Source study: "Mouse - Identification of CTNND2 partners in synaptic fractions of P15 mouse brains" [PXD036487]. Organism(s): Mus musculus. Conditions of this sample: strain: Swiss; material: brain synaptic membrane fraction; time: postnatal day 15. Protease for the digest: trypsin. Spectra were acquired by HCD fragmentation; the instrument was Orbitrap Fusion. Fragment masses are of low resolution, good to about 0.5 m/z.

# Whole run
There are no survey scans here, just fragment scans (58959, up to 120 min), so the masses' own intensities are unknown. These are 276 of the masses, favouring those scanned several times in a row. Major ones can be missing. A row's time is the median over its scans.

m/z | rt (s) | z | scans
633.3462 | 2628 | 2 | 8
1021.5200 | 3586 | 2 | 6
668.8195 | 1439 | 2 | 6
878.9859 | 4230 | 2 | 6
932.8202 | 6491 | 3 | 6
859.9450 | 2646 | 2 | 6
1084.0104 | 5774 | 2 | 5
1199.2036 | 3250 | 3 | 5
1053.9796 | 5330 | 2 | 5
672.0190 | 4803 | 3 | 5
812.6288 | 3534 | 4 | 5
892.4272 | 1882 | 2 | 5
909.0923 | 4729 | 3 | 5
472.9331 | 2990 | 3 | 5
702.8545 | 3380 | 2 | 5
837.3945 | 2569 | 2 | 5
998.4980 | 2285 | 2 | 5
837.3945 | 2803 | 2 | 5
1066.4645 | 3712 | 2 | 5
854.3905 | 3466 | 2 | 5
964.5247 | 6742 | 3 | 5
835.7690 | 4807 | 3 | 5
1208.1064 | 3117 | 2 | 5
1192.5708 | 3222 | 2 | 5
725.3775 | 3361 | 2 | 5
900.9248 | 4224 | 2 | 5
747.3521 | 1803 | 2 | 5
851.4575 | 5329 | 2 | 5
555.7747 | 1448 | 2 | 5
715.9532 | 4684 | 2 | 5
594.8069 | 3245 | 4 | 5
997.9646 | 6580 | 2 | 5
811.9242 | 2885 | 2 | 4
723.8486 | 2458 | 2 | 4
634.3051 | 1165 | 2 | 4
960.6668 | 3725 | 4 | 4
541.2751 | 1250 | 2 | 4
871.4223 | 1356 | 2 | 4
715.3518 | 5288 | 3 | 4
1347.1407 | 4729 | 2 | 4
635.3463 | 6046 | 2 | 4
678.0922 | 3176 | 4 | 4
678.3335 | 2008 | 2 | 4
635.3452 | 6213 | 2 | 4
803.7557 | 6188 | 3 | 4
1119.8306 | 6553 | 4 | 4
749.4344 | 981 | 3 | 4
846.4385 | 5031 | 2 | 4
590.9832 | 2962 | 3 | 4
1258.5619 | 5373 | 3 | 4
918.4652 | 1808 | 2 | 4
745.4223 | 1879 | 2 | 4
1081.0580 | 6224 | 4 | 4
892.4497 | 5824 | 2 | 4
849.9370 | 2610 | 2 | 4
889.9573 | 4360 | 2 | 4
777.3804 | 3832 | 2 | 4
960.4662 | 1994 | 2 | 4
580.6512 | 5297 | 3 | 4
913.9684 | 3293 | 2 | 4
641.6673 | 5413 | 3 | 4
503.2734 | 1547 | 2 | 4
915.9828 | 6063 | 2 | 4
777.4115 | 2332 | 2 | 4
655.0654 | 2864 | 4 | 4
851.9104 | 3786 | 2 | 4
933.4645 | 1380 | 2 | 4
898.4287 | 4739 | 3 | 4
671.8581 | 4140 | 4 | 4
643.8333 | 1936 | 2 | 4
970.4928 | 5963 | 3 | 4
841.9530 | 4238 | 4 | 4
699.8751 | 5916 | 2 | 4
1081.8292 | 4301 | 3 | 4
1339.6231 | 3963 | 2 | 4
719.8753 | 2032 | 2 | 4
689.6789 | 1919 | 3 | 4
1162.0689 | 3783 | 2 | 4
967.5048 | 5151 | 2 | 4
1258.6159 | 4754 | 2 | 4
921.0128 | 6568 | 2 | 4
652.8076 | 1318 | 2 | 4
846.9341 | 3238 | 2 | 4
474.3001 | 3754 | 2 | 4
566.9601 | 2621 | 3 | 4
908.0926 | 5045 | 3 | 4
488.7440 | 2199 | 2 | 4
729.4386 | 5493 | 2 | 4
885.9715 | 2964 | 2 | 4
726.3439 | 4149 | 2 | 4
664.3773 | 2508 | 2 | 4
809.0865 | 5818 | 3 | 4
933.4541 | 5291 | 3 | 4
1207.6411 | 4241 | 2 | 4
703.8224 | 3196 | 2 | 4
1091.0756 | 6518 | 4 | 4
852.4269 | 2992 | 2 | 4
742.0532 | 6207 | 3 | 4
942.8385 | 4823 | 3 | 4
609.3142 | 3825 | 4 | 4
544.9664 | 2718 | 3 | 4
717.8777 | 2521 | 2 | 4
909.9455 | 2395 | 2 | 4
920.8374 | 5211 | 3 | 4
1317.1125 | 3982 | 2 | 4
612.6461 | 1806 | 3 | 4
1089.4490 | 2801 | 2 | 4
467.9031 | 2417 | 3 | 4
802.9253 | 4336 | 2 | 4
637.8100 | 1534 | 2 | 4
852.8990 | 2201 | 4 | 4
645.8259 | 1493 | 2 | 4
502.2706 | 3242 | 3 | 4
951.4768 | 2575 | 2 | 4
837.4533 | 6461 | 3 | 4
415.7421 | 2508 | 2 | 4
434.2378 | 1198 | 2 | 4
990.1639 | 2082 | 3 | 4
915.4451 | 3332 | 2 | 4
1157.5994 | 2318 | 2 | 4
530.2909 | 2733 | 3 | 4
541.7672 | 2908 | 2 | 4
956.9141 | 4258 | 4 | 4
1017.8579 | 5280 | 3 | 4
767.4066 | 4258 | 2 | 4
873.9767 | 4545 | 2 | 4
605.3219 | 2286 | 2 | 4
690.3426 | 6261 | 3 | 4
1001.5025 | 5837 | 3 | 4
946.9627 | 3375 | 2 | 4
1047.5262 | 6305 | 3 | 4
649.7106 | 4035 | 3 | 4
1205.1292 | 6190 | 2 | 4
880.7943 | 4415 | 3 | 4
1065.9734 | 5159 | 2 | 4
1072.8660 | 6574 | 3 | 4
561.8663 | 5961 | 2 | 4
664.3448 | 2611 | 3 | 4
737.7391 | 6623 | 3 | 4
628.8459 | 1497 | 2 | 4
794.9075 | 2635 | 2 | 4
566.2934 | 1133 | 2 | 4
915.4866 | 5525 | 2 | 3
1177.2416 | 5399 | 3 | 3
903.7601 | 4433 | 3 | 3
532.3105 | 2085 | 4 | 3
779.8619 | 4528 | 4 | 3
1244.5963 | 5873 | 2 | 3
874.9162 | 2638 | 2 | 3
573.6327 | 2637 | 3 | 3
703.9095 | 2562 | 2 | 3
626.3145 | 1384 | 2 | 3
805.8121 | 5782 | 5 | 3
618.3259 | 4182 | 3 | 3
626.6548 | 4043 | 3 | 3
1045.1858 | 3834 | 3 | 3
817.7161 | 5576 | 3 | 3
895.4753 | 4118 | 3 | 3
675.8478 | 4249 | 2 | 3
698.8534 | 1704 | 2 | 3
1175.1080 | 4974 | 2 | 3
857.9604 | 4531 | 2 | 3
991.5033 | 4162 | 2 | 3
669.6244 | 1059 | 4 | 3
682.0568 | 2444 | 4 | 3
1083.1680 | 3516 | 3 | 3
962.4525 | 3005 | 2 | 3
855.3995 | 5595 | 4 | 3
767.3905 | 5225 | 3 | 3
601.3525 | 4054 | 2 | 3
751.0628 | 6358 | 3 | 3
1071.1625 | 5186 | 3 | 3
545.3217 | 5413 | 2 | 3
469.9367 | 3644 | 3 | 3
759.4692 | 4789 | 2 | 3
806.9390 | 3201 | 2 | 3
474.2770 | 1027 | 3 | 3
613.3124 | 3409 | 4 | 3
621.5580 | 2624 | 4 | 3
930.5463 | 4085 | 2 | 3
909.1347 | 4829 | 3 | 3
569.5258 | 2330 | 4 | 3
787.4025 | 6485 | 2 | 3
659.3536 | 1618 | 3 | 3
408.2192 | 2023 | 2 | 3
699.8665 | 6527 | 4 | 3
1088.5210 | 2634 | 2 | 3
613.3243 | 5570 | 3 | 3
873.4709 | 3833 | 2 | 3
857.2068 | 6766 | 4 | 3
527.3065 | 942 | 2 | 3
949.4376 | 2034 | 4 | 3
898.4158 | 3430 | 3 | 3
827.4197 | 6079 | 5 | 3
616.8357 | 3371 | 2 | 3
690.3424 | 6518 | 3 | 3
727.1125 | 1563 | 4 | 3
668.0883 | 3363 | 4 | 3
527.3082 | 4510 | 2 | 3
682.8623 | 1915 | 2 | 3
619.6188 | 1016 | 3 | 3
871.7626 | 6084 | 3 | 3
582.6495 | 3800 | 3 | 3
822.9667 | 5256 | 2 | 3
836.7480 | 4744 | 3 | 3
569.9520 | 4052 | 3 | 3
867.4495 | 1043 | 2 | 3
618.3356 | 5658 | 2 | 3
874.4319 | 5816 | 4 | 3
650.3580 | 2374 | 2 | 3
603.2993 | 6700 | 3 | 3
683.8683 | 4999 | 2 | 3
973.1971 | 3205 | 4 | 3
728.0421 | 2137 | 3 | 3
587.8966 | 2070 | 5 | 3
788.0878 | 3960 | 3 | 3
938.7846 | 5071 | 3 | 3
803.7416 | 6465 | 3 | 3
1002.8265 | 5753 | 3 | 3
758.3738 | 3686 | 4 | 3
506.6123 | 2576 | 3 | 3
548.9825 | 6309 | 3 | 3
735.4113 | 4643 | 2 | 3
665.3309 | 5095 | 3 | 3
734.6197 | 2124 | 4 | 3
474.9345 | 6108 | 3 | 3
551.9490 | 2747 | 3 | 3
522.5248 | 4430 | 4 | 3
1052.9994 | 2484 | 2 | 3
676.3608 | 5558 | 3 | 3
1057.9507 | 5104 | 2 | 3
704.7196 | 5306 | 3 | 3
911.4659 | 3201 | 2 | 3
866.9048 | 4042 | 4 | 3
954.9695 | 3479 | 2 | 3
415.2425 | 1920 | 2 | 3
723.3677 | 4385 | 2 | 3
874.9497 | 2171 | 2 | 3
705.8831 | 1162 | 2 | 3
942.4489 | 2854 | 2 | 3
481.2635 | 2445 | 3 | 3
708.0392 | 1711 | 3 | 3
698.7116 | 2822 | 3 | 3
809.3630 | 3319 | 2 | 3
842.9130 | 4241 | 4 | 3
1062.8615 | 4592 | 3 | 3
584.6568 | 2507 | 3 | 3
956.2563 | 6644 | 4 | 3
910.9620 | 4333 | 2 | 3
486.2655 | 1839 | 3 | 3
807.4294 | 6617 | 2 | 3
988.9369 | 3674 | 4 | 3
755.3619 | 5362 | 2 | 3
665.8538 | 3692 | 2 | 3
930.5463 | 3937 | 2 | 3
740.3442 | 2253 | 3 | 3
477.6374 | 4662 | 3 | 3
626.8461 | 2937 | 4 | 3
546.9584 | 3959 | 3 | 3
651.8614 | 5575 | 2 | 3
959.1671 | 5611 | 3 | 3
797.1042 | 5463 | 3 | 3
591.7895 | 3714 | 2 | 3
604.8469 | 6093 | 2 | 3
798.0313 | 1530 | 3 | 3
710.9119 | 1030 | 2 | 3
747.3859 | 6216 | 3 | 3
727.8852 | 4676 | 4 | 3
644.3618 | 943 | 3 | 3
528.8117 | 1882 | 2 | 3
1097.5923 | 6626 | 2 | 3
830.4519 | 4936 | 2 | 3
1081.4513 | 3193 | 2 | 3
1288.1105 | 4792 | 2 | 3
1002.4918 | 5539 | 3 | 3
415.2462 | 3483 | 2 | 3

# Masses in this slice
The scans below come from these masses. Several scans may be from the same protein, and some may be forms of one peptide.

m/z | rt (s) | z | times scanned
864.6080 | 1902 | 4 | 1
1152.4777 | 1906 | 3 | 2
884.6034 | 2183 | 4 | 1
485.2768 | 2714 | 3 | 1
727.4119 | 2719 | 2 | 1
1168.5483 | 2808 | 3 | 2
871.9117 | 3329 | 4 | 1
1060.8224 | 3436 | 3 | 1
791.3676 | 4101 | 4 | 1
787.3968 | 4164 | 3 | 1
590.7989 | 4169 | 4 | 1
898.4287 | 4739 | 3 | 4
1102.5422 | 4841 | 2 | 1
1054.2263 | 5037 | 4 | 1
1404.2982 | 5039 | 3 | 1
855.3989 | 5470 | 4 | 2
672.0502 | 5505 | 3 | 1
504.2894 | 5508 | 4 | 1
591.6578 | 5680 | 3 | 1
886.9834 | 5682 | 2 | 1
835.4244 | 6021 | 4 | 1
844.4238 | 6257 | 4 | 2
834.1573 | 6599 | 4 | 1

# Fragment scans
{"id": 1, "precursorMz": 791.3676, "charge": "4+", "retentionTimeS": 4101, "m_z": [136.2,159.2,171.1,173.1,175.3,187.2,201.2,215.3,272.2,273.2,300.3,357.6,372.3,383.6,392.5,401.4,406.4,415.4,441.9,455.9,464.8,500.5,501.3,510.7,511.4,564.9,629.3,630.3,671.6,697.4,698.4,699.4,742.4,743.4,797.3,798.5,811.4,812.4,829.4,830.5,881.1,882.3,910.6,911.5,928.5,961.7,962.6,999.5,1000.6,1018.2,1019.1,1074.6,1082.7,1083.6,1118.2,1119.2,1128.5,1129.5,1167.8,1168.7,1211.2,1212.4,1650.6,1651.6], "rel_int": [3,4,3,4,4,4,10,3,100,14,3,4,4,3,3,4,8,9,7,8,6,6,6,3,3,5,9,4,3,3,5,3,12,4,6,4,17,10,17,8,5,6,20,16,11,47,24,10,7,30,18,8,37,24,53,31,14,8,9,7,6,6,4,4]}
ID: AYHEQLSVAEITNACFEPANQM[Oxidation]VKCD[Dehydrated]PR
Confidence in the match: favoured, 70%
Other possibilities: AYHEQLSVAEITNACFE[Dehydrated]PANQM[Oxidation]VKCDPR, outside chance, 10%
Peak assignments (top candidate):
y2	272.2
y17²⁺	961.7
y18²⁺	1018.2
y19²⁺	1082.7
y20²⁺	1118.2
y21²⁺	1167.8
y22²⁺	1211.2
b3	372.3
b5	629.3
b6	742.4
b7	829.4
b7²⁺	415.4
b8	928.5
b8²⁺	464.8
b9	999.5
b9²⁺	500.5
b10	1128.5
b10²⁺	564.9
b7-H2O	811.4
b7-H2O²⁺	406.4
b8-H2O or y16²⁺	910.6
immonium Y	136.2
b5 M+1	630.3
b6 M+1	743.4
b7 M+1	830.5
b9 M+1	1000.6
b10 M+1	1129.5

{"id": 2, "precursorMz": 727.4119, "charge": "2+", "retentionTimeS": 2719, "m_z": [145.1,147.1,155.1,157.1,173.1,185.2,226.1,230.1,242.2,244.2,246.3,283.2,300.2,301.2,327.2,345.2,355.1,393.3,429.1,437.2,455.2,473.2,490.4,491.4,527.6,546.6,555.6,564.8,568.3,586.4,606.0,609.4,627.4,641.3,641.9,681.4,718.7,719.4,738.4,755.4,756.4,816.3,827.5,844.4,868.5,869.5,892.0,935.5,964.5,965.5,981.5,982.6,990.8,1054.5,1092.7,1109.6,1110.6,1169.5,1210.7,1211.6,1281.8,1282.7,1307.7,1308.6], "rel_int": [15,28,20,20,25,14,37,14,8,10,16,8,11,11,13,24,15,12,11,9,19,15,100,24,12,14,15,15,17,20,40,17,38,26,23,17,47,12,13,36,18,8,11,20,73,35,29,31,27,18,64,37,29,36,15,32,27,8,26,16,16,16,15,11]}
ID: ATATQLLQHPFVK
Confidence in the match: secure, 99%
Peak assignments:
y1	147.1
y2	246.3
y3	393.3
y4	490.4
y5	627.4
y6	755.4
y7	868.5
y8	981.5
y9	1109.6
y9²⁺	555.6
y10	1210.7
y10²⁺	606.0
y11	1281.8
y11²⁺	641.3
b2	173.1
b3	244.2
b4	345.2
b5	473.2
b6	586.4
b8	827.5
b9	964.5
b12	1307.7
y5-H2O	609.4
y6-NH3	738.4
b2-H2O	155.1
b3-H2O	226.1
b4-H2O	327.2
b5-H2O	455.2
b6-H2O	568.3
b7-H2O	681.4
a2	145.1
precursor-H2O²⁺	718.7
y4 M+1	491.4
y6 M+1	756.4
y7 M+1	869.5
b9 M+1	965.5
y8 M+1	982.6
y9 M+1	1110.6
y10 M+1	1211.6
y11 M+1	1282.7
b12 M+1	1308.6

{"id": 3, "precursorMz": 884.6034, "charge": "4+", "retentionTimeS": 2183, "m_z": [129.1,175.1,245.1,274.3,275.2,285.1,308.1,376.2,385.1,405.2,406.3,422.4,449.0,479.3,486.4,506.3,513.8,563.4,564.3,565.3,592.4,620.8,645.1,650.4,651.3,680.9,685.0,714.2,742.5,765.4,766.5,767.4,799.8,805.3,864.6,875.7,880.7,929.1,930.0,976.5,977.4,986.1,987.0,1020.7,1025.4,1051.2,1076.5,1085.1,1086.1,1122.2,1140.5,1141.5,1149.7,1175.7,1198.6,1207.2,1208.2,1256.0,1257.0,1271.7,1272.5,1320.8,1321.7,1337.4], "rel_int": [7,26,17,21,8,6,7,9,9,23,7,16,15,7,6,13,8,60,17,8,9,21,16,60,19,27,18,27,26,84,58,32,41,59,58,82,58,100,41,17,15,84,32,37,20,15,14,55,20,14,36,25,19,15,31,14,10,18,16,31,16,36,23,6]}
ID: RQEAQQREVDQDDEENS[Phospho]EEDEMDSGTMVR
Confidence in the match: probable, 95%
Peak assignments:
y1	175.1
y2	274.3
y3	405.2
y4	506.3
y5	563.4
y6	650.4
y7	765.4
y9	1025.4
y10	1140.5
b2	285.1
b10²⁺	620.8
b11²⁺	685.0
b12²⁺	742.5
b14²⁺	864.6
b15²⁺	929.1
b16²⁺	986.1
b19²⁺	1198.6
b21²⁺	1320.8
b17-H3PO4²⁺	1020.7
b19-H3PO4²⁺	1149.7
b20-H3PO4²⁺	1207.2
b20-H3PO4³⁺	805.3
b21-H3PO4²⁺	1271.7
b22-H3PO4²⁺	1337.4
a1	129.1
b13²⁺ or b19³⁺	799.8
y3 M+1	406.3
y5 M+1	564.3
y6 M+1	651.3
y10 M+1	1141.5

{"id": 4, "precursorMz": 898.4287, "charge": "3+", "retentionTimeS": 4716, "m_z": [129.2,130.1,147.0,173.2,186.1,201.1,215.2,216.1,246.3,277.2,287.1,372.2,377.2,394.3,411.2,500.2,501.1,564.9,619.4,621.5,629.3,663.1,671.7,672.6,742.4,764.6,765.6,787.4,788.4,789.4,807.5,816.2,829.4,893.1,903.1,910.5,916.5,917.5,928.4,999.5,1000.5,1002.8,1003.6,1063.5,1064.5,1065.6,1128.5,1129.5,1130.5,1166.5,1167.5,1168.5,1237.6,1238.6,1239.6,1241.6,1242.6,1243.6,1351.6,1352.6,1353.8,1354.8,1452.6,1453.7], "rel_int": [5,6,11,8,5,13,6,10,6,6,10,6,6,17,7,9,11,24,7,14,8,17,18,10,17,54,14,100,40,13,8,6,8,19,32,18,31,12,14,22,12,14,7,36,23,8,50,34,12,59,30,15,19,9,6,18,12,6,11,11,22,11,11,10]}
ID: AYHEQLSVAEITNACFEPANQMVK
Confidence in the match: secure, 99%
Peak assignments:
y1	147.0
y2	246.3
y3	377.2
y5	619.4
y7	787.4
y7²⁺	394.3
y8	916.5
y9	1063.5
y10	1166.5
y11	1237.6
y12	1351.6
y13	1452.6
b3	372.2
b4	501.1
b5	629.3
b6	742.4
b7	829.4
b8	928.4
b9	999.5
b9²⁺	500.2
b10	1128.5
b10²⁺	564.9
b11	1241.6
b11²⁺	621.5
b12²⁺	671.7
b14²⁺	764.6
b15²⁺	816.2
b18²⁺	1002.8
y1-H2O	129.2
y1-NH3	130.1
b8-H2O	910.5
y7 M+1	788.4
y8 M+1	917.5
b9 M+1	1000.5
y9 M+1	1064.5
b10 M+1	1129.5
y10 M+1	1167.5
y11 M+1	1238.6
b11 M+1	1242.6
y12 M+1	1352.6
y13 M+1	1453.7

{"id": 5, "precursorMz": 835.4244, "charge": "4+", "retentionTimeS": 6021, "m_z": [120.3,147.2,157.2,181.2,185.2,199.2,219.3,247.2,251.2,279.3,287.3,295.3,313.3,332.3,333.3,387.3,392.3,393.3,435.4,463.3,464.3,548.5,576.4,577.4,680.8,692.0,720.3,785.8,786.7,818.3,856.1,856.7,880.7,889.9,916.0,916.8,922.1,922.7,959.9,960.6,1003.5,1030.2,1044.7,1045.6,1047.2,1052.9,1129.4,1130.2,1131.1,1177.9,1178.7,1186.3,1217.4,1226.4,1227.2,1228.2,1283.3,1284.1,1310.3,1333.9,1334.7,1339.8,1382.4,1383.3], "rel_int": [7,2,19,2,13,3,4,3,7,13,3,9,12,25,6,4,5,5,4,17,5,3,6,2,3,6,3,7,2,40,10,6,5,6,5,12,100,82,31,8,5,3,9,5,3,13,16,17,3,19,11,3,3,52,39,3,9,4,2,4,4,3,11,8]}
ID: AIFMIPTNPPPTFRKPELWSDNFMDFVK
Confidence in the match: secure, 99%
Peak assignments:
y1	147.2
y3	393.3
y16²⁺	1030.2
y18²⁺	1129.4
y19²⁺	1177.9
y20²⁺	1226.4
y21²⁺	1283.3
y21³⁺	856.1
y22²⁺	1333.9
y23²⁺	1382.4
y23³⁺	922.1
y24³⁺	959.9
y25³⁺	1003.5
b2	185.2
b3	332.3
b4	463.3
b5	576.4
b15²⁺	856.7
a2	157.2
a4	435.4
immonium F	120.3
b4 M+1	464.3
b5 M+1	577.4

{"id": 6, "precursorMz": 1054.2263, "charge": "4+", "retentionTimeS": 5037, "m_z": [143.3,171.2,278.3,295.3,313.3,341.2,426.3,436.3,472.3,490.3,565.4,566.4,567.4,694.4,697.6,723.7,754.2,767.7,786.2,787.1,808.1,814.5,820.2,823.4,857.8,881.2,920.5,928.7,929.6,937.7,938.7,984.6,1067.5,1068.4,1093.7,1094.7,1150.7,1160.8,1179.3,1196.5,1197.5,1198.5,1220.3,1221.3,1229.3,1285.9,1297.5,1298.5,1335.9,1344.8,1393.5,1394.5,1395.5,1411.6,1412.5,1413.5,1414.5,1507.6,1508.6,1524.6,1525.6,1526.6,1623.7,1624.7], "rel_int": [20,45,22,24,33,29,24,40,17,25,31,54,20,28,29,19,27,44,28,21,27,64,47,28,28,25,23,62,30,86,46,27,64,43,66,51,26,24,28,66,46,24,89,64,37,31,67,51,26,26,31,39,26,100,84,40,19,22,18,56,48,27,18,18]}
ID: VASTMSGGANTMIEHGDTLPSQLGTMVINTEDEEEEGTMK isolated at M+3
Confidence in the match: favoured, 75%
Other possibilities: VASTMSGGAN[Deamidated]TMIEHGDTLPSQLGTMVINTEDEEEEGTMK isolated at M+2, outside chance, 10%; VASTMSGGANTMIEHGDTLPSQLGTMVIN[Deamidated]TEDEEEEGTMK isolated at M+2, outside chance, 5%
Peak assignments (top candidate):
y2	278.3
y4	436.3
y5	565.4
y6	694.4
y7	823.4
y9	1067.5
y10	1196.5
y11	1297.5
y12	1411.6
y13	1524.6
y14	1623.7
b2	171.2
b5	490.3
b18²⁺	881.2
b19²⁺	937.7
b22²⁺	1093.7
b25²⁺	1229.3
y12-NH3	1394.5
y13-NH3	1507.6
b4-H2O	341.2
b5-H2O	472.3
b25-H2O²⁺	1220.3
y9 M+1	1068.4
y10 M+1	1197.5
y11 M+1	1298.5
y12-NH3 M+1	1395.5
y12 M+1	1412.5
y13-NH3 M+1	1508.6
y13 M+1	1525.6
y14 M+1	1624.7

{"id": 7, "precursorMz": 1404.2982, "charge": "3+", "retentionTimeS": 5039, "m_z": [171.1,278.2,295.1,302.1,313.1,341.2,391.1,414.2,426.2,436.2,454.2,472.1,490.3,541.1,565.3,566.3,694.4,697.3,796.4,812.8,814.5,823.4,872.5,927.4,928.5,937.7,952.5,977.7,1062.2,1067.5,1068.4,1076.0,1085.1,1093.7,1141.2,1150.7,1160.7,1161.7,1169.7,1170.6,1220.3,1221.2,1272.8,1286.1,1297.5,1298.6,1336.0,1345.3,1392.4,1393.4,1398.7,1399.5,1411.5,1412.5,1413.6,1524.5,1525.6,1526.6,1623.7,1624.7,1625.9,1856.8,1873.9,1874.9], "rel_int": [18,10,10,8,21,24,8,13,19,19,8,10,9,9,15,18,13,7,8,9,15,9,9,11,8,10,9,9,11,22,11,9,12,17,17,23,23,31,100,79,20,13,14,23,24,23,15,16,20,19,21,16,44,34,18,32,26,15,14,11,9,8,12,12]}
ID: VASTMSGGANTMIEHGDTLPSQLGTMVINTEDEEEEGTMK
Confidence in the match: probable, 90%
Peak assignments:
y2	278.2
y4	436.2
y5	565.3
y6	694.4
y7	823.4
y8	952.5
y9	1067.5
y11	1297.5
y12	1411.5
y13	1524.5
y14	1623.7
y21²⁺	1169.7
b2	171.1
b5	490.3
b19	1873.9
b19²⁺	937.7
b22²⁺	1093.7
y12-H2O²⁺	697.3
y21-H2O²⁺	1160.7
b4-H2O	341.2
b19-NH3	1856.8
b23-H2O²⁺	1141.2
b26-NH3²⁺ or b26-H2O²⁺	1286.1
y9 M+1	1068.4
y11 M+1	1298.6
y12 M+1	1412.5
y13 M+1	1525.6
y14 M+1	1624.7
b19 M+1	1874.9

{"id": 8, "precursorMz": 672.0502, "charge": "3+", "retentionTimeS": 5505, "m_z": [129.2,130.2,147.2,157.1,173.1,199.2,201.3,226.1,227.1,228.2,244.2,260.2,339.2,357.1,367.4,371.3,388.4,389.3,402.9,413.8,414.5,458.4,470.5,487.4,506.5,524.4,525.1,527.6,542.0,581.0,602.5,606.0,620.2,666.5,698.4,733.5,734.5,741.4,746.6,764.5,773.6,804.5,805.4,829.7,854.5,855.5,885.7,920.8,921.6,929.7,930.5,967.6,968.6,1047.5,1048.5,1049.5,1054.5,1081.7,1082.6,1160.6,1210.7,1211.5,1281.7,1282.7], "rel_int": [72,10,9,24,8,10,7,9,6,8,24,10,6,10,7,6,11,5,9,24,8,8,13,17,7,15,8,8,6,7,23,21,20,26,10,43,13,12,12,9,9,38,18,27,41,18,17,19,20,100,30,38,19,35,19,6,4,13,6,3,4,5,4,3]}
ID: GVSILRDLINEAMDVKLK
Confidence in the match: secure, 99%
Peak assignments:
y1	147.2
y2	260.2
y3	388.4
y4	487.4
y5	602.5
y6	733.5
y6²⁺	367.4
y7	804.5
y7²⁺	402.9
y9	1047.5
y9²⁺	524.4
y10	1160.6
y10²⁺	581.0
y14²⁺	829.7
y16²⁺	929.7
y16³⁺	620.2
b2	157.1
b3	244.2
b4	357.1
b7	741.4
b8	854.5
b9	967.6
b10	1081.7
b11	1210.7
b11²⁺	606.0
b12	1281.7
b3-H2O	226.1
b4-H2O	339.2
a2 or y1-H2O	129.2
y6 M+1	734.5
y7 M+1	805.4
b8 M+1	855.5
b9 M+1	968.6
y9 M+1	1048.5
b10 M+1	1082.6
b12 M+1	1282.7

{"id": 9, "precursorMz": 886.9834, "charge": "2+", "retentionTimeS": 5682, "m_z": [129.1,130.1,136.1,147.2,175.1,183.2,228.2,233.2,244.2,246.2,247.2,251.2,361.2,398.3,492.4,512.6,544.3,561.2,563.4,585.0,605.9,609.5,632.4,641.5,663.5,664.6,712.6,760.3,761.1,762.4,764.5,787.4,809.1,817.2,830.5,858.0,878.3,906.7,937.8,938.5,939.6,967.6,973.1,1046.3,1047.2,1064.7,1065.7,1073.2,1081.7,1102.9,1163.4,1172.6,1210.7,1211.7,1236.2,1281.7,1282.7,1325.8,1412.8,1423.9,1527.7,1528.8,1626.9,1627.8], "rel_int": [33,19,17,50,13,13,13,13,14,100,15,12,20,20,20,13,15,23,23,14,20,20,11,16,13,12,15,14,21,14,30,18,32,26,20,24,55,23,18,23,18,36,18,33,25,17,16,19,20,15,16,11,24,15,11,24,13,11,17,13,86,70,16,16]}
Relative to scan 8, this peptide measures about 241.18 Da lighter. Recurring here: scan 8's b3, b9, b10, b11, b11²⁺, b12 and y1. Shifted by that mass, divided by the ion's charge: that scan's y4 to 246.2 (y2 here), y5 to 361.2 (y3 here), y6 to 492.4 (y4 here), y7 to 563.4 (y5 here), y16²⁺ to 809.1 (y14²⁺ here).
ID: GVSILRDLINEAMDVK
Confidence in the match: secure, 99%
Peak assignments:
y1	147.2
y2	246.2
y3	361.2
y4	492.4
y5	563.4
y14²⁺	809.1
b3	244.2
b9	967.6
b10	1081.7
b11	1210.7
b11²⁺	605.9
b12	1281.7
b12²⁺	641.5
b13	1412.8
b14	1527.7
b14²⁺	764.5
b15	1626.9
y2-H2O	228.2
b6-NH3	609.5
b10-NH3	1064.7
a2	129.1
precursor-H2O²⁺	878.3
b11 M+1	1211.7
b12 M+1	1282.7
b14 M+1	1528.8
b15 M+1	1627.8

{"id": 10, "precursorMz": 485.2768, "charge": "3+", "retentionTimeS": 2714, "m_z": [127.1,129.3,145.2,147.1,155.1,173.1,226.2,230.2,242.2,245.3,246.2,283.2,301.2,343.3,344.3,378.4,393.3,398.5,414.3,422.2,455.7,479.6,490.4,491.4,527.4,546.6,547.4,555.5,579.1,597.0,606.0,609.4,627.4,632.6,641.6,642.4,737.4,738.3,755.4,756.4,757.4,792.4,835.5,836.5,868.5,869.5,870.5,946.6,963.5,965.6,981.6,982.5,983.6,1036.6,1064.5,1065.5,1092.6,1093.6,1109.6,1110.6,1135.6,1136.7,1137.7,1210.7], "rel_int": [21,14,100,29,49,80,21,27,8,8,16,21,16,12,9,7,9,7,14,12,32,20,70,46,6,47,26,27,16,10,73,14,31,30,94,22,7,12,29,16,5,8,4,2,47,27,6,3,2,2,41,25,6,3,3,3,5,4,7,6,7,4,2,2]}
The same neutral mass as scan 2, in a different charge state and at about the same time. Recurring here: scan 2's y6, y7, y8, y9, y9²⁺, y10, y10²⁺ and y11²⁺.
ID: ATATQLLQHPFVK
Confidence in the match: secure, 99%
Peak assignments:
y1	147.1
y2	246.2
y3	393.3
y4	490.4
y5	627.4
y6	755.4
y6²⁺	378.4
y7	868.5
y8	981.6
y9	1109.6
y9²⁺	555.5
y10	1210.7
y10²⁺	606.0
y11²⁺	641.6
b2	173.1
b8²⁺	414.3
y5-H2O	609.4
y6-NH3	738.3
y9-NH3	1092.6
y10-H2O²⁺	597.0
y11-H2O²⁺	632.6
b2-H2O	155.1
b3-H2O	226.2
b9-H2O	946.6
a2	145.2
precursor-H2O³⁺	479.6
y6 M+1	756.4
y7 M+1	869.5
y8 M+1	982.5
y9-NH3 M+1	1093.6

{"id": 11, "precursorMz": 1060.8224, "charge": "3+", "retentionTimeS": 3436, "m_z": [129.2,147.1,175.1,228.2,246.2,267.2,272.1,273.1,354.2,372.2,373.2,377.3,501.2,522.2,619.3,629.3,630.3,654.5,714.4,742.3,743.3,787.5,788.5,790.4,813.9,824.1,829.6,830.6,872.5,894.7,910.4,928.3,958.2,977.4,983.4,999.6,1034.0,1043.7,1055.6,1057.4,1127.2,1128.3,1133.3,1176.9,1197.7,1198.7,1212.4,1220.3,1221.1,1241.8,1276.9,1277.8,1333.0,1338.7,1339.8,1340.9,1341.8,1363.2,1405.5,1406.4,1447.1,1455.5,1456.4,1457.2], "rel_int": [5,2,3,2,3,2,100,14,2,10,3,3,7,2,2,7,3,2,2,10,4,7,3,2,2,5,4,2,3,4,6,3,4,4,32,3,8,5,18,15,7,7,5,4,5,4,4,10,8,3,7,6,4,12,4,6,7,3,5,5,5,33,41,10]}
Against scan 4, this peptide measures about 487.18 Da heavier. Recurring here: scan 4's b3, b4, b5, b6, b7, b8 and b9.
ID: AYHEQLSVAEITNACFEPANQM[Oxidation]VKCDPR
Confidence in the match: probable, 90%
Peak assignments:
y1	175.1
y2	272.1
y20²⁺	1127.2
y22²⁺	1220.3
y23²⁺	1276.9
y24²⁺	1340.9
b3	372.2
b4	501.2
b5	629.3
b6	742.3
b7	829.6
b8	928.3
b9	999.6
b13	1456.4
b26²⁺	1455.5
b3-H2O	354.2
b8-H2O	910.4
b3 M+1	373.2
b5 M+1	630.3
b6 M+1	743.3
b7 M+1	830.6
b13 M+1	1457.2

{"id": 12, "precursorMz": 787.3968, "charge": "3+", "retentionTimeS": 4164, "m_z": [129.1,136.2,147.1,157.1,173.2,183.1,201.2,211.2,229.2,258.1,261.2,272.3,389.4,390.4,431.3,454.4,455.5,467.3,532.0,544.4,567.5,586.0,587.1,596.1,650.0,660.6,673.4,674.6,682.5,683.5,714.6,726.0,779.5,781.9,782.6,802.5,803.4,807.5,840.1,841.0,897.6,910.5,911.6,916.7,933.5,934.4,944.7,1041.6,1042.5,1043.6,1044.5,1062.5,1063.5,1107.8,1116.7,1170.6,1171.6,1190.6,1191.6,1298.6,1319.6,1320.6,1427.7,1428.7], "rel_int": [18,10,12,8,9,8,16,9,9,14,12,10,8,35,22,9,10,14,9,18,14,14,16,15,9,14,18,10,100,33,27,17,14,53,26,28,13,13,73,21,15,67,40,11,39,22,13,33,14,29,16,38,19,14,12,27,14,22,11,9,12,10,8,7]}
ID: RLLALDPMMEQEMEEIRQK
Confidence in the match: secure, 99%
Peak assignments:
y1	147.1
y3	431.3
y4	544.4
y5	673.4
y6	802.5
y7	933.5
y7²⁺	467.3
y8	1062.5
y8²⁺	532.0
y9	1190.6
y9²⁺	596.1
y10	1319.6
y10²⁺	660.6
y11²⁺	726.0
y13²⁺	840.1
y14²⁺	897.6
b4	454.4
b5	567.5
b6	682.5
b7	779.5
b7²⁺	390.4
b8	910.5
b9	1041.6
b10	1170.6
b10²⁺	586.0
b11	1298.6
b11²⁺	650.0
b12	1427.7
b12²⁺	714.6
b17²⁺	1043.6
b18²⁺	1107.8
y2-NH3	258.1
a1 or y1-H2O	129.1
b6 M+1	683.5
y6 M+1	803.4
b8 M+1	911.6
y7 M+1	934.4
b9 M+1	1042.5
y8 M+1	1063.5
b10 M+1	1171.6
y9 M+1	1191.6
y10 M+1	1320.6
b12 M+1	1428.7

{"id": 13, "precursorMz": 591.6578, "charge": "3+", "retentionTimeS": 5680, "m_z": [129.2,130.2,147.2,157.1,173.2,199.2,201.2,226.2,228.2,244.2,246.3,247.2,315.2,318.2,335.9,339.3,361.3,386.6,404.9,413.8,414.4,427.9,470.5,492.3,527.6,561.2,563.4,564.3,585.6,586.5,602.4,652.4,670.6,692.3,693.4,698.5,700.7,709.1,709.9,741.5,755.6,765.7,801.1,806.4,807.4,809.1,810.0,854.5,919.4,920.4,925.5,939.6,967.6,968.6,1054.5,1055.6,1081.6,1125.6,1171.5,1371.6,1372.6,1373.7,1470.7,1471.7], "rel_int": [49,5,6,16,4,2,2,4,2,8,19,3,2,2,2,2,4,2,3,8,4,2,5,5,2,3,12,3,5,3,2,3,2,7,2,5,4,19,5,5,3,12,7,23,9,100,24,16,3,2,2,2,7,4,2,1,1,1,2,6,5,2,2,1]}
The same neutral mass as scan 9, at another charge and at about the same time. The peaks in common include scan 9's b9, b10, y1, y2, y3, y4, y5 and y14²⁺.
ID: GVSILRDLINEAMDVK
Confidence in the match: secure, 99%
Peak assignments:
y1	147.2
y2	246.3
y3	361.3
y4	492.3
y5	563.4
y6	692.3
y7	806.4
y8	919.4
y11²⁺	652.4
y12²⁺	709.1
y13²⁺	765.7
y14²⁺	809.1
b2	157.1
b3	244.2
b5	470.5
b7	741.5
b8	854.5
b8²⁺	427.9
b9	967.6
b10	1081.6
b3-H2O	226.2
b4-H2O	339.3
b14-H2O²⁺	755.6
a2 or y1-H2O	129.2
y5 M+1	564.3
y6 M+1	693.4
y7 M+1	807.4
y8 M+1	920.4
b9 M+1	968.6

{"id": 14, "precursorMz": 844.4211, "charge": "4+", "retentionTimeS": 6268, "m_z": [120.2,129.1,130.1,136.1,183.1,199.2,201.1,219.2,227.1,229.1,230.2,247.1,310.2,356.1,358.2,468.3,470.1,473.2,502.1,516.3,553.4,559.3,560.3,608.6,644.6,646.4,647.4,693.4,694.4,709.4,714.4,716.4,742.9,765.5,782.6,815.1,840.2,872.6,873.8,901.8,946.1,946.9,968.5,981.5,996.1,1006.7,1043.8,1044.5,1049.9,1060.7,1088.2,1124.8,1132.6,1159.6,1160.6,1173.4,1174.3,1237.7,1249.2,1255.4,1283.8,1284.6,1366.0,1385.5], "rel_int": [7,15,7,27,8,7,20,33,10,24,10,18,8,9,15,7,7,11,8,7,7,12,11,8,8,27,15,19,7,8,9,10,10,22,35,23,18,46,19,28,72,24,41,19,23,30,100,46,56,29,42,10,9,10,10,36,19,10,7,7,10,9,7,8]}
ID: LDEDSLTKQPEEVFDVLEKLGEGSYGSVYK
Confidence in the match: secure, 99%
Peak assignments:
y2	310.2
y5	553.4
y6	716.4
y11	1159.6
y12²⁺	644.6
y14²⁺	765.5
y15²⁺	815.1
y16²⁺	872.6
y17²⁺	946.1
y20²⁺	1124.8
y21²⁺	1173.4
y21³⁺	782.6
y24³⁺	901.8
y26³⁺	968.5
y27³⁺	1006.7
y28³⁺	1049.9
y29³⁺	1088.2
b2	229.1
b3	358.2
b4	473.2
b12	1385.5
b12²⁺	693.4
b13²⁺	742.9
b18²⁺	1044.5
y1-H2O	129.1
b22-H2O²⁺	1249.2
a2	201.1
precursor-H2O⁴⁺	840.2
immonium F	120.2
immonium Y	136.1

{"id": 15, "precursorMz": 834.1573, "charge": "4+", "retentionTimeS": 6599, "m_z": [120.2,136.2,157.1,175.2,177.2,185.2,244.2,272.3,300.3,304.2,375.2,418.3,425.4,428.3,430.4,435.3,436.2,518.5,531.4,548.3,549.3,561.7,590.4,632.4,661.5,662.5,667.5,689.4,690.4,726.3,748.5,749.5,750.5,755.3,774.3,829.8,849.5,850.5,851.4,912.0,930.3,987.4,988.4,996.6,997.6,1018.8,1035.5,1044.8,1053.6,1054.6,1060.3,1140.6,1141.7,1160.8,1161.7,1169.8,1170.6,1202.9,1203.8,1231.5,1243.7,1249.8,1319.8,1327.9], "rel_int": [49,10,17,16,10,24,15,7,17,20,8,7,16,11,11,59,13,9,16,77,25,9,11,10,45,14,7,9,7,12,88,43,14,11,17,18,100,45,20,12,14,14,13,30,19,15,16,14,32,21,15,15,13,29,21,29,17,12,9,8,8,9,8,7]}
ID: LADQCTGLQGFLVFHSFGGGTGSGFTSLLMER
Confidence in the match: secure, 99%
Peak assignments:
y1	175.2
y2	304.2
y3	435.3
y4	548.3
y5	661.5
y6	748.5
y7	849.5
y7²⁺	425.4
y8	996.6
y9	1053.6
y10	1140.6
y23²⁺	1202.9
b2	185.2
b3	300.3
b4	428.3
b6	632.4
b7	689.4
b10	987.4
b20²⁺	1018.8
b24²⁺	1169.8
y3-NH3	418.3
y18-H2O²⁺	912.0
b21-H2O²⁺	1060.3
b24-H2O²⁺	1160.8
a3	272.3
a2 or y1-H2O	157.1
b5 or y4-NH3	531.4
precursor-H2O⁴⁺	829.8
immonium F	120.2
y3 M+1	436.2
y4 M+1	549.3
y5 M+1	662.5
y6 M+1	749.5
y7 M+1	850.5
y8 M+1	997.6
y9 M+1	1054.6
y10 M+1	1141.7

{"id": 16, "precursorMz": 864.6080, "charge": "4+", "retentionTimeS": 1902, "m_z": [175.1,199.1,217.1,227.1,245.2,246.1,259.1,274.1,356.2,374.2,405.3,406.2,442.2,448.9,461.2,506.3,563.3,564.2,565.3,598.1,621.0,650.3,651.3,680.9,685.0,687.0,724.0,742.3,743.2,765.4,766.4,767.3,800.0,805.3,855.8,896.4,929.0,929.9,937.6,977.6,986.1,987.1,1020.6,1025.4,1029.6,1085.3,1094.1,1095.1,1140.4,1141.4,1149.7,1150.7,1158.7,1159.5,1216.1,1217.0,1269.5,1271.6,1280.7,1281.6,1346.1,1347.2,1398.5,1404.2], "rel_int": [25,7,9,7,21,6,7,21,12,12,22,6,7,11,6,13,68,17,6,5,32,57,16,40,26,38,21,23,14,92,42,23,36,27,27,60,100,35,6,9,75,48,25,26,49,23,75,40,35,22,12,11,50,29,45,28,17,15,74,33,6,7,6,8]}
Compared with scan 3, this peptide measures about 79.98 Da lighter. Shared peaks include that scan's y2, y3, y4, y5, y6, y7, y9 and y10. Moved by the same mass, divided by the ion's charge: that scan's b19²⁺ to 1158.7, b21²⁺ to 1280.7.
ID: RQEAQQREVDQDDEENSEEDEMDSGTMVR
Confidence in the match: secure, 99%
Peak assignments:
y1	175.1
y2	274.1
y3	405.3
y4	506.3
y5	563.3
y6	650.3
y7	765.4
y8	896.4
y8²⁺	448.9
y9	1025.4
y10	1140.4
y11	1269.5
y12	1398.5
b10²⁺	621.0
b11²⁺	685.0
b12²⁺	742.3
b15²⁺	929.0
b16²⁺	986.1
b17²⁺	1029.6
b17³⁺	687.0
b18²⁺	1094.1
b19²⁺	1158.7
b20²⁺	1216.1
b21²⁺	1280.7
b22²⁺	1346.1
b17-H2O²⁺	1020.6
b19-H2O²⁺	1149.7
b13²⁺ or y14²⁺	800.0
b21-H2O²⁺ or y22-NH3²⁺	1271.6
y3 M+1	406.2
y5 M+1	564.2
y6 M+1	651.3
y7 M+1	766.4
y10 M+1	1141.4

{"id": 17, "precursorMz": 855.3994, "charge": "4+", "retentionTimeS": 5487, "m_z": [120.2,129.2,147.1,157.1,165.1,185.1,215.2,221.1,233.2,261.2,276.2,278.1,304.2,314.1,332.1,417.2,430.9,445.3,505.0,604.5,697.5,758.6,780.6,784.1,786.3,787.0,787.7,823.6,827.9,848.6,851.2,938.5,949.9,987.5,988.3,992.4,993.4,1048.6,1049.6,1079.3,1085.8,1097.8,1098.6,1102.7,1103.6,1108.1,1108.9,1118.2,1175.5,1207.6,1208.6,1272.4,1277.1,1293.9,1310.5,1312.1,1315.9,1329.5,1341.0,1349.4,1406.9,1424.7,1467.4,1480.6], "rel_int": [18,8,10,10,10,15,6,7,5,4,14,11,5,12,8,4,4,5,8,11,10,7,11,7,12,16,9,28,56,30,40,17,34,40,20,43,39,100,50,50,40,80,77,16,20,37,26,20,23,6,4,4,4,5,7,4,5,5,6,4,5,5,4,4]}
ID: no reliable match

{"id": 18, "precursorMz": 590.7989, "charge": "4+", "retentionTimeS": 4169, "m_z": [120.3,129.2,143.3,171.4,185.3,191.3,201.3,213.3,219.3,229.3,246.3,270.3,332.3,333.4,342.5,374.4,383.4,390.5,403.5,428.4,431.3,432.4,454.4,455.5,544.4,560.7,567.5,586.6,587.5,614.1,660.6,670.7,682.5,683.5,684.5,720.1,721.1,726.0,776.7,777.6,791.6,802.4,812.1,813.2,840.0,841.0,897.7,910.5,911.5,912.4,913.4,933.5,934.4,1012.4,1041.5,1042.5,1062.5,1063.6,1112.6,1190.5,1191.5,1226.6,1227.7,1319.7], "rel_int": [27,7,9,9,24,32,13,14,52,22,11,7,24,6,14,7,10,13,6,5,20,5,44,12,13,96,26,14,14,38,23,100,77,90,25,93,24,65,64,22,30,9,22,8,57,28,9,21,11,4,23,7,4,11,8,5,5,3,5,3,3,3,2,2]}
The same neutral mass as scan 12, at another charge and at about the same time. Shared peaks include scan 12's y7, y8, y9, y10, y10²⁺, y11²⁺, y13²⁺ and y14²⁺.
ID: RLLALDPMMEQEMEEIRQK
Confidence in the match: secure, 99%
Peak assignments:
y3	431.3
y4	544.4
y6	802.4
y7	933.5
y8	1062.5
y9	1190.5
y10	1319.7
y10²⁺	660.6
y11²⁺	726.0
y12²⁺	791.6
y13²⁺	840.0
y13³⁺	560.7
y14²⁺	897.7
b2	270.3
b3	383.4
b4	454.4
b5	567.5
b6	682.5
b7²⁺	390.5
b8	910.5
b9	1041.5
y3 M+1	432.4
b4 M+1	455.5
b8 M+1	911.5
y7 M+1	934.4
b9 M+1	1042.5
y8 M+1	1063.6
y9 M+1	1191.5

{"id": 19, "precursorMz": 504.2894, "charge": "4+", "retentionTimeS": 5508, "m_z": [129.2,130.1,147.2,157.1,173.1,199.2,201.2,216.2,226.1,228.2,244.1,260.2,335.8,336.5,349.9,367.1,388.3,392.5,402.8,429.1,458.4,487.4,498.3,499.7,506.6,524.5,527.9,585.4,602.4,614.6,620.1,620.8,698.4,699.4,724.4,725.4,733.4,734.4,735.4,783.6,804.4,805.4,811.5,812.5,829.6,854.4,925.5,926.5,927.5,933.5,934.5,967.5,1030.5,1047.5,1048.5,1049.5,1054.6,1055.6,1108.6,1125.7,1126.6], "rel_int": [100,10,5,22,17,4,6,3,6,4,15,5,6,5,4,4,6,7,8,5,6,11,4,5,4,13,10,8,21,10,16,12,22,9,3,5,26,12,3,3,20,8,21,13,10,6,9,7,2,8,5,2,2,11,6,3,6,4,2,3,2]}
The same neutral mass as scan 8, in a different charge state and at about the same time. Shared peaks include scan 8's y5, y6, y7, y7²⁺, y9, y9²⁺, y14²⁺ and y16³⁺.
ID: GVSILRDLINEAMDVKLK
Confidence in the match: secure, 99%
Peak assignments:
y1	147.2
y2	260.2
y3	388.3
y4	487.4
y5	602.4
y6	733.4
y7	804.4
y7²⁺	402.8
y8	933.5
y9	1047.5
y9²⁺	524.5
y14²⁺	829.6
y16³⁺	620.1
b2	157.1
b3	244.1
b8	854.4
b9	967.5
b3-H2O	226.1
b7-NH3	724.4
b17-H2O²⁺	925.5
a3	216.2
a2 or y1-H2O	129.2
y6 M+1	734.4
y7 M+1	805.4
y9 M+1	1048.5

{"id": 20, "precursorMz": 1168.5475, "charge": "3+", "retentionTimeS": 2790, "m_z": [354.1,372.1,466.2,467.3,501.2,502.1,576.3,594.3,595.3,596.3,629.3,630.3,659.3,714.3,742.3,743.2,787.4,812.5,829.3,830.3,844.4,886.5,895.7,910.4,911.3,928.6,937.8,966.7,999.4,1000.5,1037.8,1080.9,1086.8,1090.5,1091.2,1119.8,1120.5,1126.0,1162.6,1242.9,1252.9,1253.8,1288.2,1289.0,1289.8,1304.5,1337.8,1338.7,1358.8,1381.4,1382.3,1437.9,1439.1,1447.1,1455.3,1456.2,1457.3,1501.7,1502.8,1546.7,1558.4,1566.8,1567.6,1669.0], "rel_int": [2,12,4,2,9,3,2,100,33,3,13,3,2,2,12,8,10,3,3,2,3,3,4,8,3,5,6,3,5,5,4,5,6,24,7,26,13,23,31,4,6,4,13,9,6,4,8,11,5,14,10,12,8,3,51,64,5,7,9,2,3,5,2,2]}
ID: AYHEQLSVAEITNACFEPANQM[Oxidation]VKCDPRHGK isolated at M+1
Confidence in the match: outside chance, 35%
Peak assignments:
y5	594.3
y7	812.5
y19²⁺	1080.9
y23²⁺	1288.2
y24²⁺	1337.8
y25²⁺	1381.4
y26²⁺	1437.9
y27²⁺	1501.7
y29³⁺	1090.5
b3	372.1
b4	501.2
b5	629.3
b6	742.3
b7	829.3
b9	999.4
b26²⁺	1455.3
b30³⁺	1119.8
y5-H2O	576.3
b3-H2O	354.1
b8-H2O	910.4
a6	714.3
precursor-H2O³⁺	1162.6
b4 M+1	502.1
y5 M+1	595.3
b5 M+1	630.3
b6 M+1	743.2

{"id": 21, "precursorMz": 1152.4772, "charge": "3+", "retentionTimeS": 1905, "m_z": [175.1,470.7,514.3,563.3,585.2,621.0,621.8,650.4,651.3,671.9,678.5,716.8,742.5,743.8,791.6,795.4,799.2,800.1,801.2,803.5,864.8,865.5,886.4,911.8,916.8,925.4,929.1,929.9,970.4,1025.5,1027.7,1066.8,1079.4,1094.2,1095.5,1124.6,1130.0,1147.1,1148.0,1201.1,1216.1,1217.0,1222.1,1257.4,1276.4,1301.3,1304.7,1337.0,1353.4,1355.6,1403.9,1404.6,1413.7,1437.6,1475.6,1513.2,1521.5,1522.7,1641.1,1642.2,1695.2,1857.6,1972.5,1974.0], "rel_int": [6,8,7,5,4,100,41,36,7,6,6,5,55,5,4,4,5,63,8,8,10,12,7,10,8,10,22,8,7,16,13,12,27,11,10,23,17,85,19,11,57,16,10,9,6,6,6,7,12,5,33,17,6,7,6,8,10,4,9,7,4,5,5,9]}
The same neutral mass as scan 16, in a different charge state and at about the same time. Shared peaks include scan 16's b12²⁺, b15²⁺, b18²⁺, b20²⁺, y1, y5, y6 and y9.
ID: RQEAQQREVDQDDEENSEEDEMDSGTMVR
Confidence in the match: probable, 90%
Peak assignments:
y1	175.1
y5	563.3
y6	650.4
y9	1025.5
y16	1857.6
y26²⁺	1521.5
b10²⁺	621.0
b12²⁺	742.5
b15²⁺	929.1
b18²⁺	1094.2
b20²⁺	1216.1
b23²⁺	1403.9
b25²⁺	1475.6
b22-H2O²⁺	1337.0
b13²⁺ or y14²⁺	800.1
y15²⁺ or b14²⁺	864.8
b28²⁺ or y28-H2O²⁺	1641.1
y6 M+1	651.3

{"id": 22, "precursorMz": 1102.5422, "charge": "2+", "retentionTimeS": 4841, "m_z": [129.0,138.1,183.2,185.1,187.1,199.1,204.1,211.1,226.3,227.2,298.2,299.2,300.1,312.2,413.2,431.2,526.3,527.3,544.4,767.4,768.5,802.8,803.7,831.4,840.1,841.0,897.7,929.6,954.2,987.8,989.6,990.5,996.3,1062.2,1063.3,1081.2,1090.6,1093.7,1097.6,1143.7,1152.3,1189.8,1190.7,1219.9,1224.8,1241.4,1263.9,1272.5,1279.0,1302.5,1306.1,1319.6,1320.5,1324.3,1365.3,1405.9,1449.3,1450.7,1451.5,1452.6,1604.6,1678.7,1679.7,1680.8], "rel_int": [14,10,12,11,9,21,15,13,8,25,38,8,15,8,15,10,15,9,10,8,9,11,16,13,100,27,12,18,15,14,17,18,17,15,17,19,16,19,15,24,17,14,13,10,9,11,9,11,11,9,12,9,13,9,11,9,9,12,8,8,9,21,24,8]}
Compared with scan 18, this peptide measures about 156.10 Da lighter. Shared peaks include that scan's y3, y4, y10 and y13²⁺. Shifted by that mass: that scan's b3 to 227.2 (b2 here), b4 to 298.2 (b3 here), b6 to 526.3 (b5 here).
ID: LLALDPMMEQEMEEIRQK
Confidence in the match: secure, 99%
Peak assignments:
y3	431.2
y4	544.4
y10	1319.6
y11	1450.7
y13	1678.7
y13²⁺	840.1
y15²⁺	954.2
y16²⁺	989.6
b2	227.2
b3	298.2
b5	526.3
y1-H2O	129.0
y3-H2O	413.2
a2	199.1
precursor-H2O²⁺	1093.7
y11 M+1	1451.5
y13 M+1	1679.7

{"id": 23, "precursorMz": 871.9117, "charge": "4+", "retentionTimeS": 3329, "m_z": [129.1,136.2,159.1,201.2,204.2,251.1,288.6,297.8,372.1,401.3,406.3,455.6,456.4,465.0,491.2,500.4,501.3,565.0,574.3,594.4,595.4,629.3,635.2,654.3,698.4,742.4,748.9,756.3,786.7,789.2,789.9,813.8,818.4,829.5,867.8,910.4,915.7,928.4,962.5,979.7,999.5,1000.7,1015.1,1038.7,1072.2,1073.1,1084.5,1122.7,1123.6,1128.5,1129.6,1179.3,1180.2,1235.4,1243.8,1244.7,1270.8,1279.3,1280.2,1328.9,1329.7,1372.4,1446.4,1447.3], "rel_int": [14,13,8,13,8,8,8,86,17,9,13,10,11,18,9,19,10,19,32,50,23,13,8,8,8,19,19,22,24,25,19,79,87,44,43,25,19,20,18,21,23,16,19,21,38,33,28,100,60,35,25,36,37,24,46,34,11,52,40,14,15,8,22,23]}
Against scan 11, the neutral mass is about 304.17 Da heavier. The peaks in common include scan 11's b3, b5, b6, b8 and b9. Shifted by that mass, divided by the ion's charge: that scan's y20²⁺ to 1279.3 (y23²⁺ here), y22²⁺ to 1372.4 (y25²⁺ here).
ID: AYHEQLSVAEITNACFEPANQM[Oxidation]VKCD[Dehydrated]PRHGK
Confidence in the match: favoured, 70%
Peak assignments:
y2	204.2
y5	594.4
y5²⁺	297.8
y14²⁺	789.9
y17²⁺	979.7
y18²⁺	1015.1
y19²⁺	1072.2
y20²⁺	1122.7
y20³⁺	748.9
y21²⁺	1179.3
y21³⁺	786.7
y22²⁺	1243.8
y23²⁺	1279.3
y24²⁺	1328.9
y25²⁺	1372.4
y29³⁺	1084.5
b3	372.1
b4²⁺	251.1
b5	629.3
b6	742.4
b8	928.4
b8²⁺	465.0
b9	999.5
b9²⁺	500.4
b10	1128.5
b10²⁺	565.0
b26²⁺	1446.4
y1-H2O	129.1
b8-H2O	910.4
b7 or y22³⁺	829.5
immonium Y	136.2
y5 M+1	595.4
b10 M+1	1129.6

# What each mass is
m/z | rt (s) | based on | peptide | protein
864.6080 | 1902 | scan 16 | RQEAQQREVDQDDEENSEEDEMDSGTMVR | Stk4
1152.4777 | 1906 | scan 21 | RQEAQQREVDQDDEENSEEDEMDSGTMVR | Stk4
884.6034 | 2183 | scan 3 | RQEAQQREVDQDDEENS[Phospho]EEDEMDSGTMVR | Stk4
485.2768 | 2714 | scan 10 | ATATQLLQHPFVK | Stk4
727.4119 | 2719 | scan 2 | ATATQLLQHPFVK | Stk4
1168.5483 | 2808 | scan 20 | AYHEQLSVAEITNACFEPANQM[Oxidation]VKCDPRHGK isolated at M+1 (only a guess) | Tuba1b (or a close relative), if the peptide is right
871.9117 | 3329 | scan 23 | AYHEQLSVAEITNACFEPANQM[Oxidation]VKCD[Dehydrated]PRHGK (uncertain) | Tuba1b (or a close relative), if the peptide is right
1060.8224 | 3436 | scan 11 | AYHEQLSVAEITNACFEPANQM[Oxidation]VKCDPR | Tuba1b (or a close relative)
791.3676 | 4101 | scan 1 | AYHEQLSVAEITNACFEPANQM[Oxidation]VKCD[Dehydrated]PR (uncertain) | Tuba1b (or a close relative), if the peptide is right
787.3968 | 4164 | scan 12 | RLLALDPMMEQEMEEIRQK | Stk4
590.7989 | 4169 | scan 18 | RLLALDPMMEQEMEEIRQK | Stk4
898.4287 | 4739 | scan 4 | AYHEQLSVAEITNACFEPANQMVK | Tuba1b (or a close relative)
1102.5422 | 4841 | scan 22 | LLALDPMMEQEMEEIRQK | Stk4
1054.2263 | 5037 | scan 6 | VASTMSGGANTMIEHGDTLPSQLGTMVINTEDEEEEGTMK isolated at M+3 (uncertain) | Stk4
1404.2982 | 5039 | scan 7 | VASTMSGGANTMIEHGDTLPSQLGTMVINTEDEEEEGTMK | Stk4
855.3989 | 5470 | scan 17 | unknown | -
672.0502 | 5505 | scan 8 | GVSILRDLINEAMDVKLK | Stk4
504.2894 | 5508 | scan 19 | GVSILRDLINEAMDVKLK | Stk4
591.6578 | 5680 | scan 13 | GVSILRDLINEAMDVK | Stk4
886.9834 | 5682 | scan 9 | GVSILRDLINEAMDVK | Stk4
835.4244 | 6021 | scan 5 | AIFMIPTNPPPTFRKPELWSDNFMDFVK | Stk4
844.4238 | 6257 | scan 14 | LDEDSLTKQPEEVFDVLEKLGEGSYGSVYK | Stk4
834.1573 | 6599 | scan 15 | LADQCTGLQGFLVFHSFGGGTGSGFTSLLMER | Tuba1b (or a close relative)

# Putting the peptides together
- Scans 2, 3, 5, 6, 7, 8, 9, 10, 12, 13, 14, 16, 18, 19, 21 and 22: 9 peptides of Serine/threonine-protein kinase 4 (Stk4, Q9JI11). These scans cover residues 17-46, 232-259, 270-282, 286-332, 343-382 and 447-465 of its 487 residues.
- Scans 4, 11 and 15: 3 peptides of Tubulin alpha-1B chain (Tuba1b, P05213). These scans cover residues 125-156 and 281-308 of its 451 residues. Each could also come from a close relative. Scans 1, 20 and 23 may belong here too.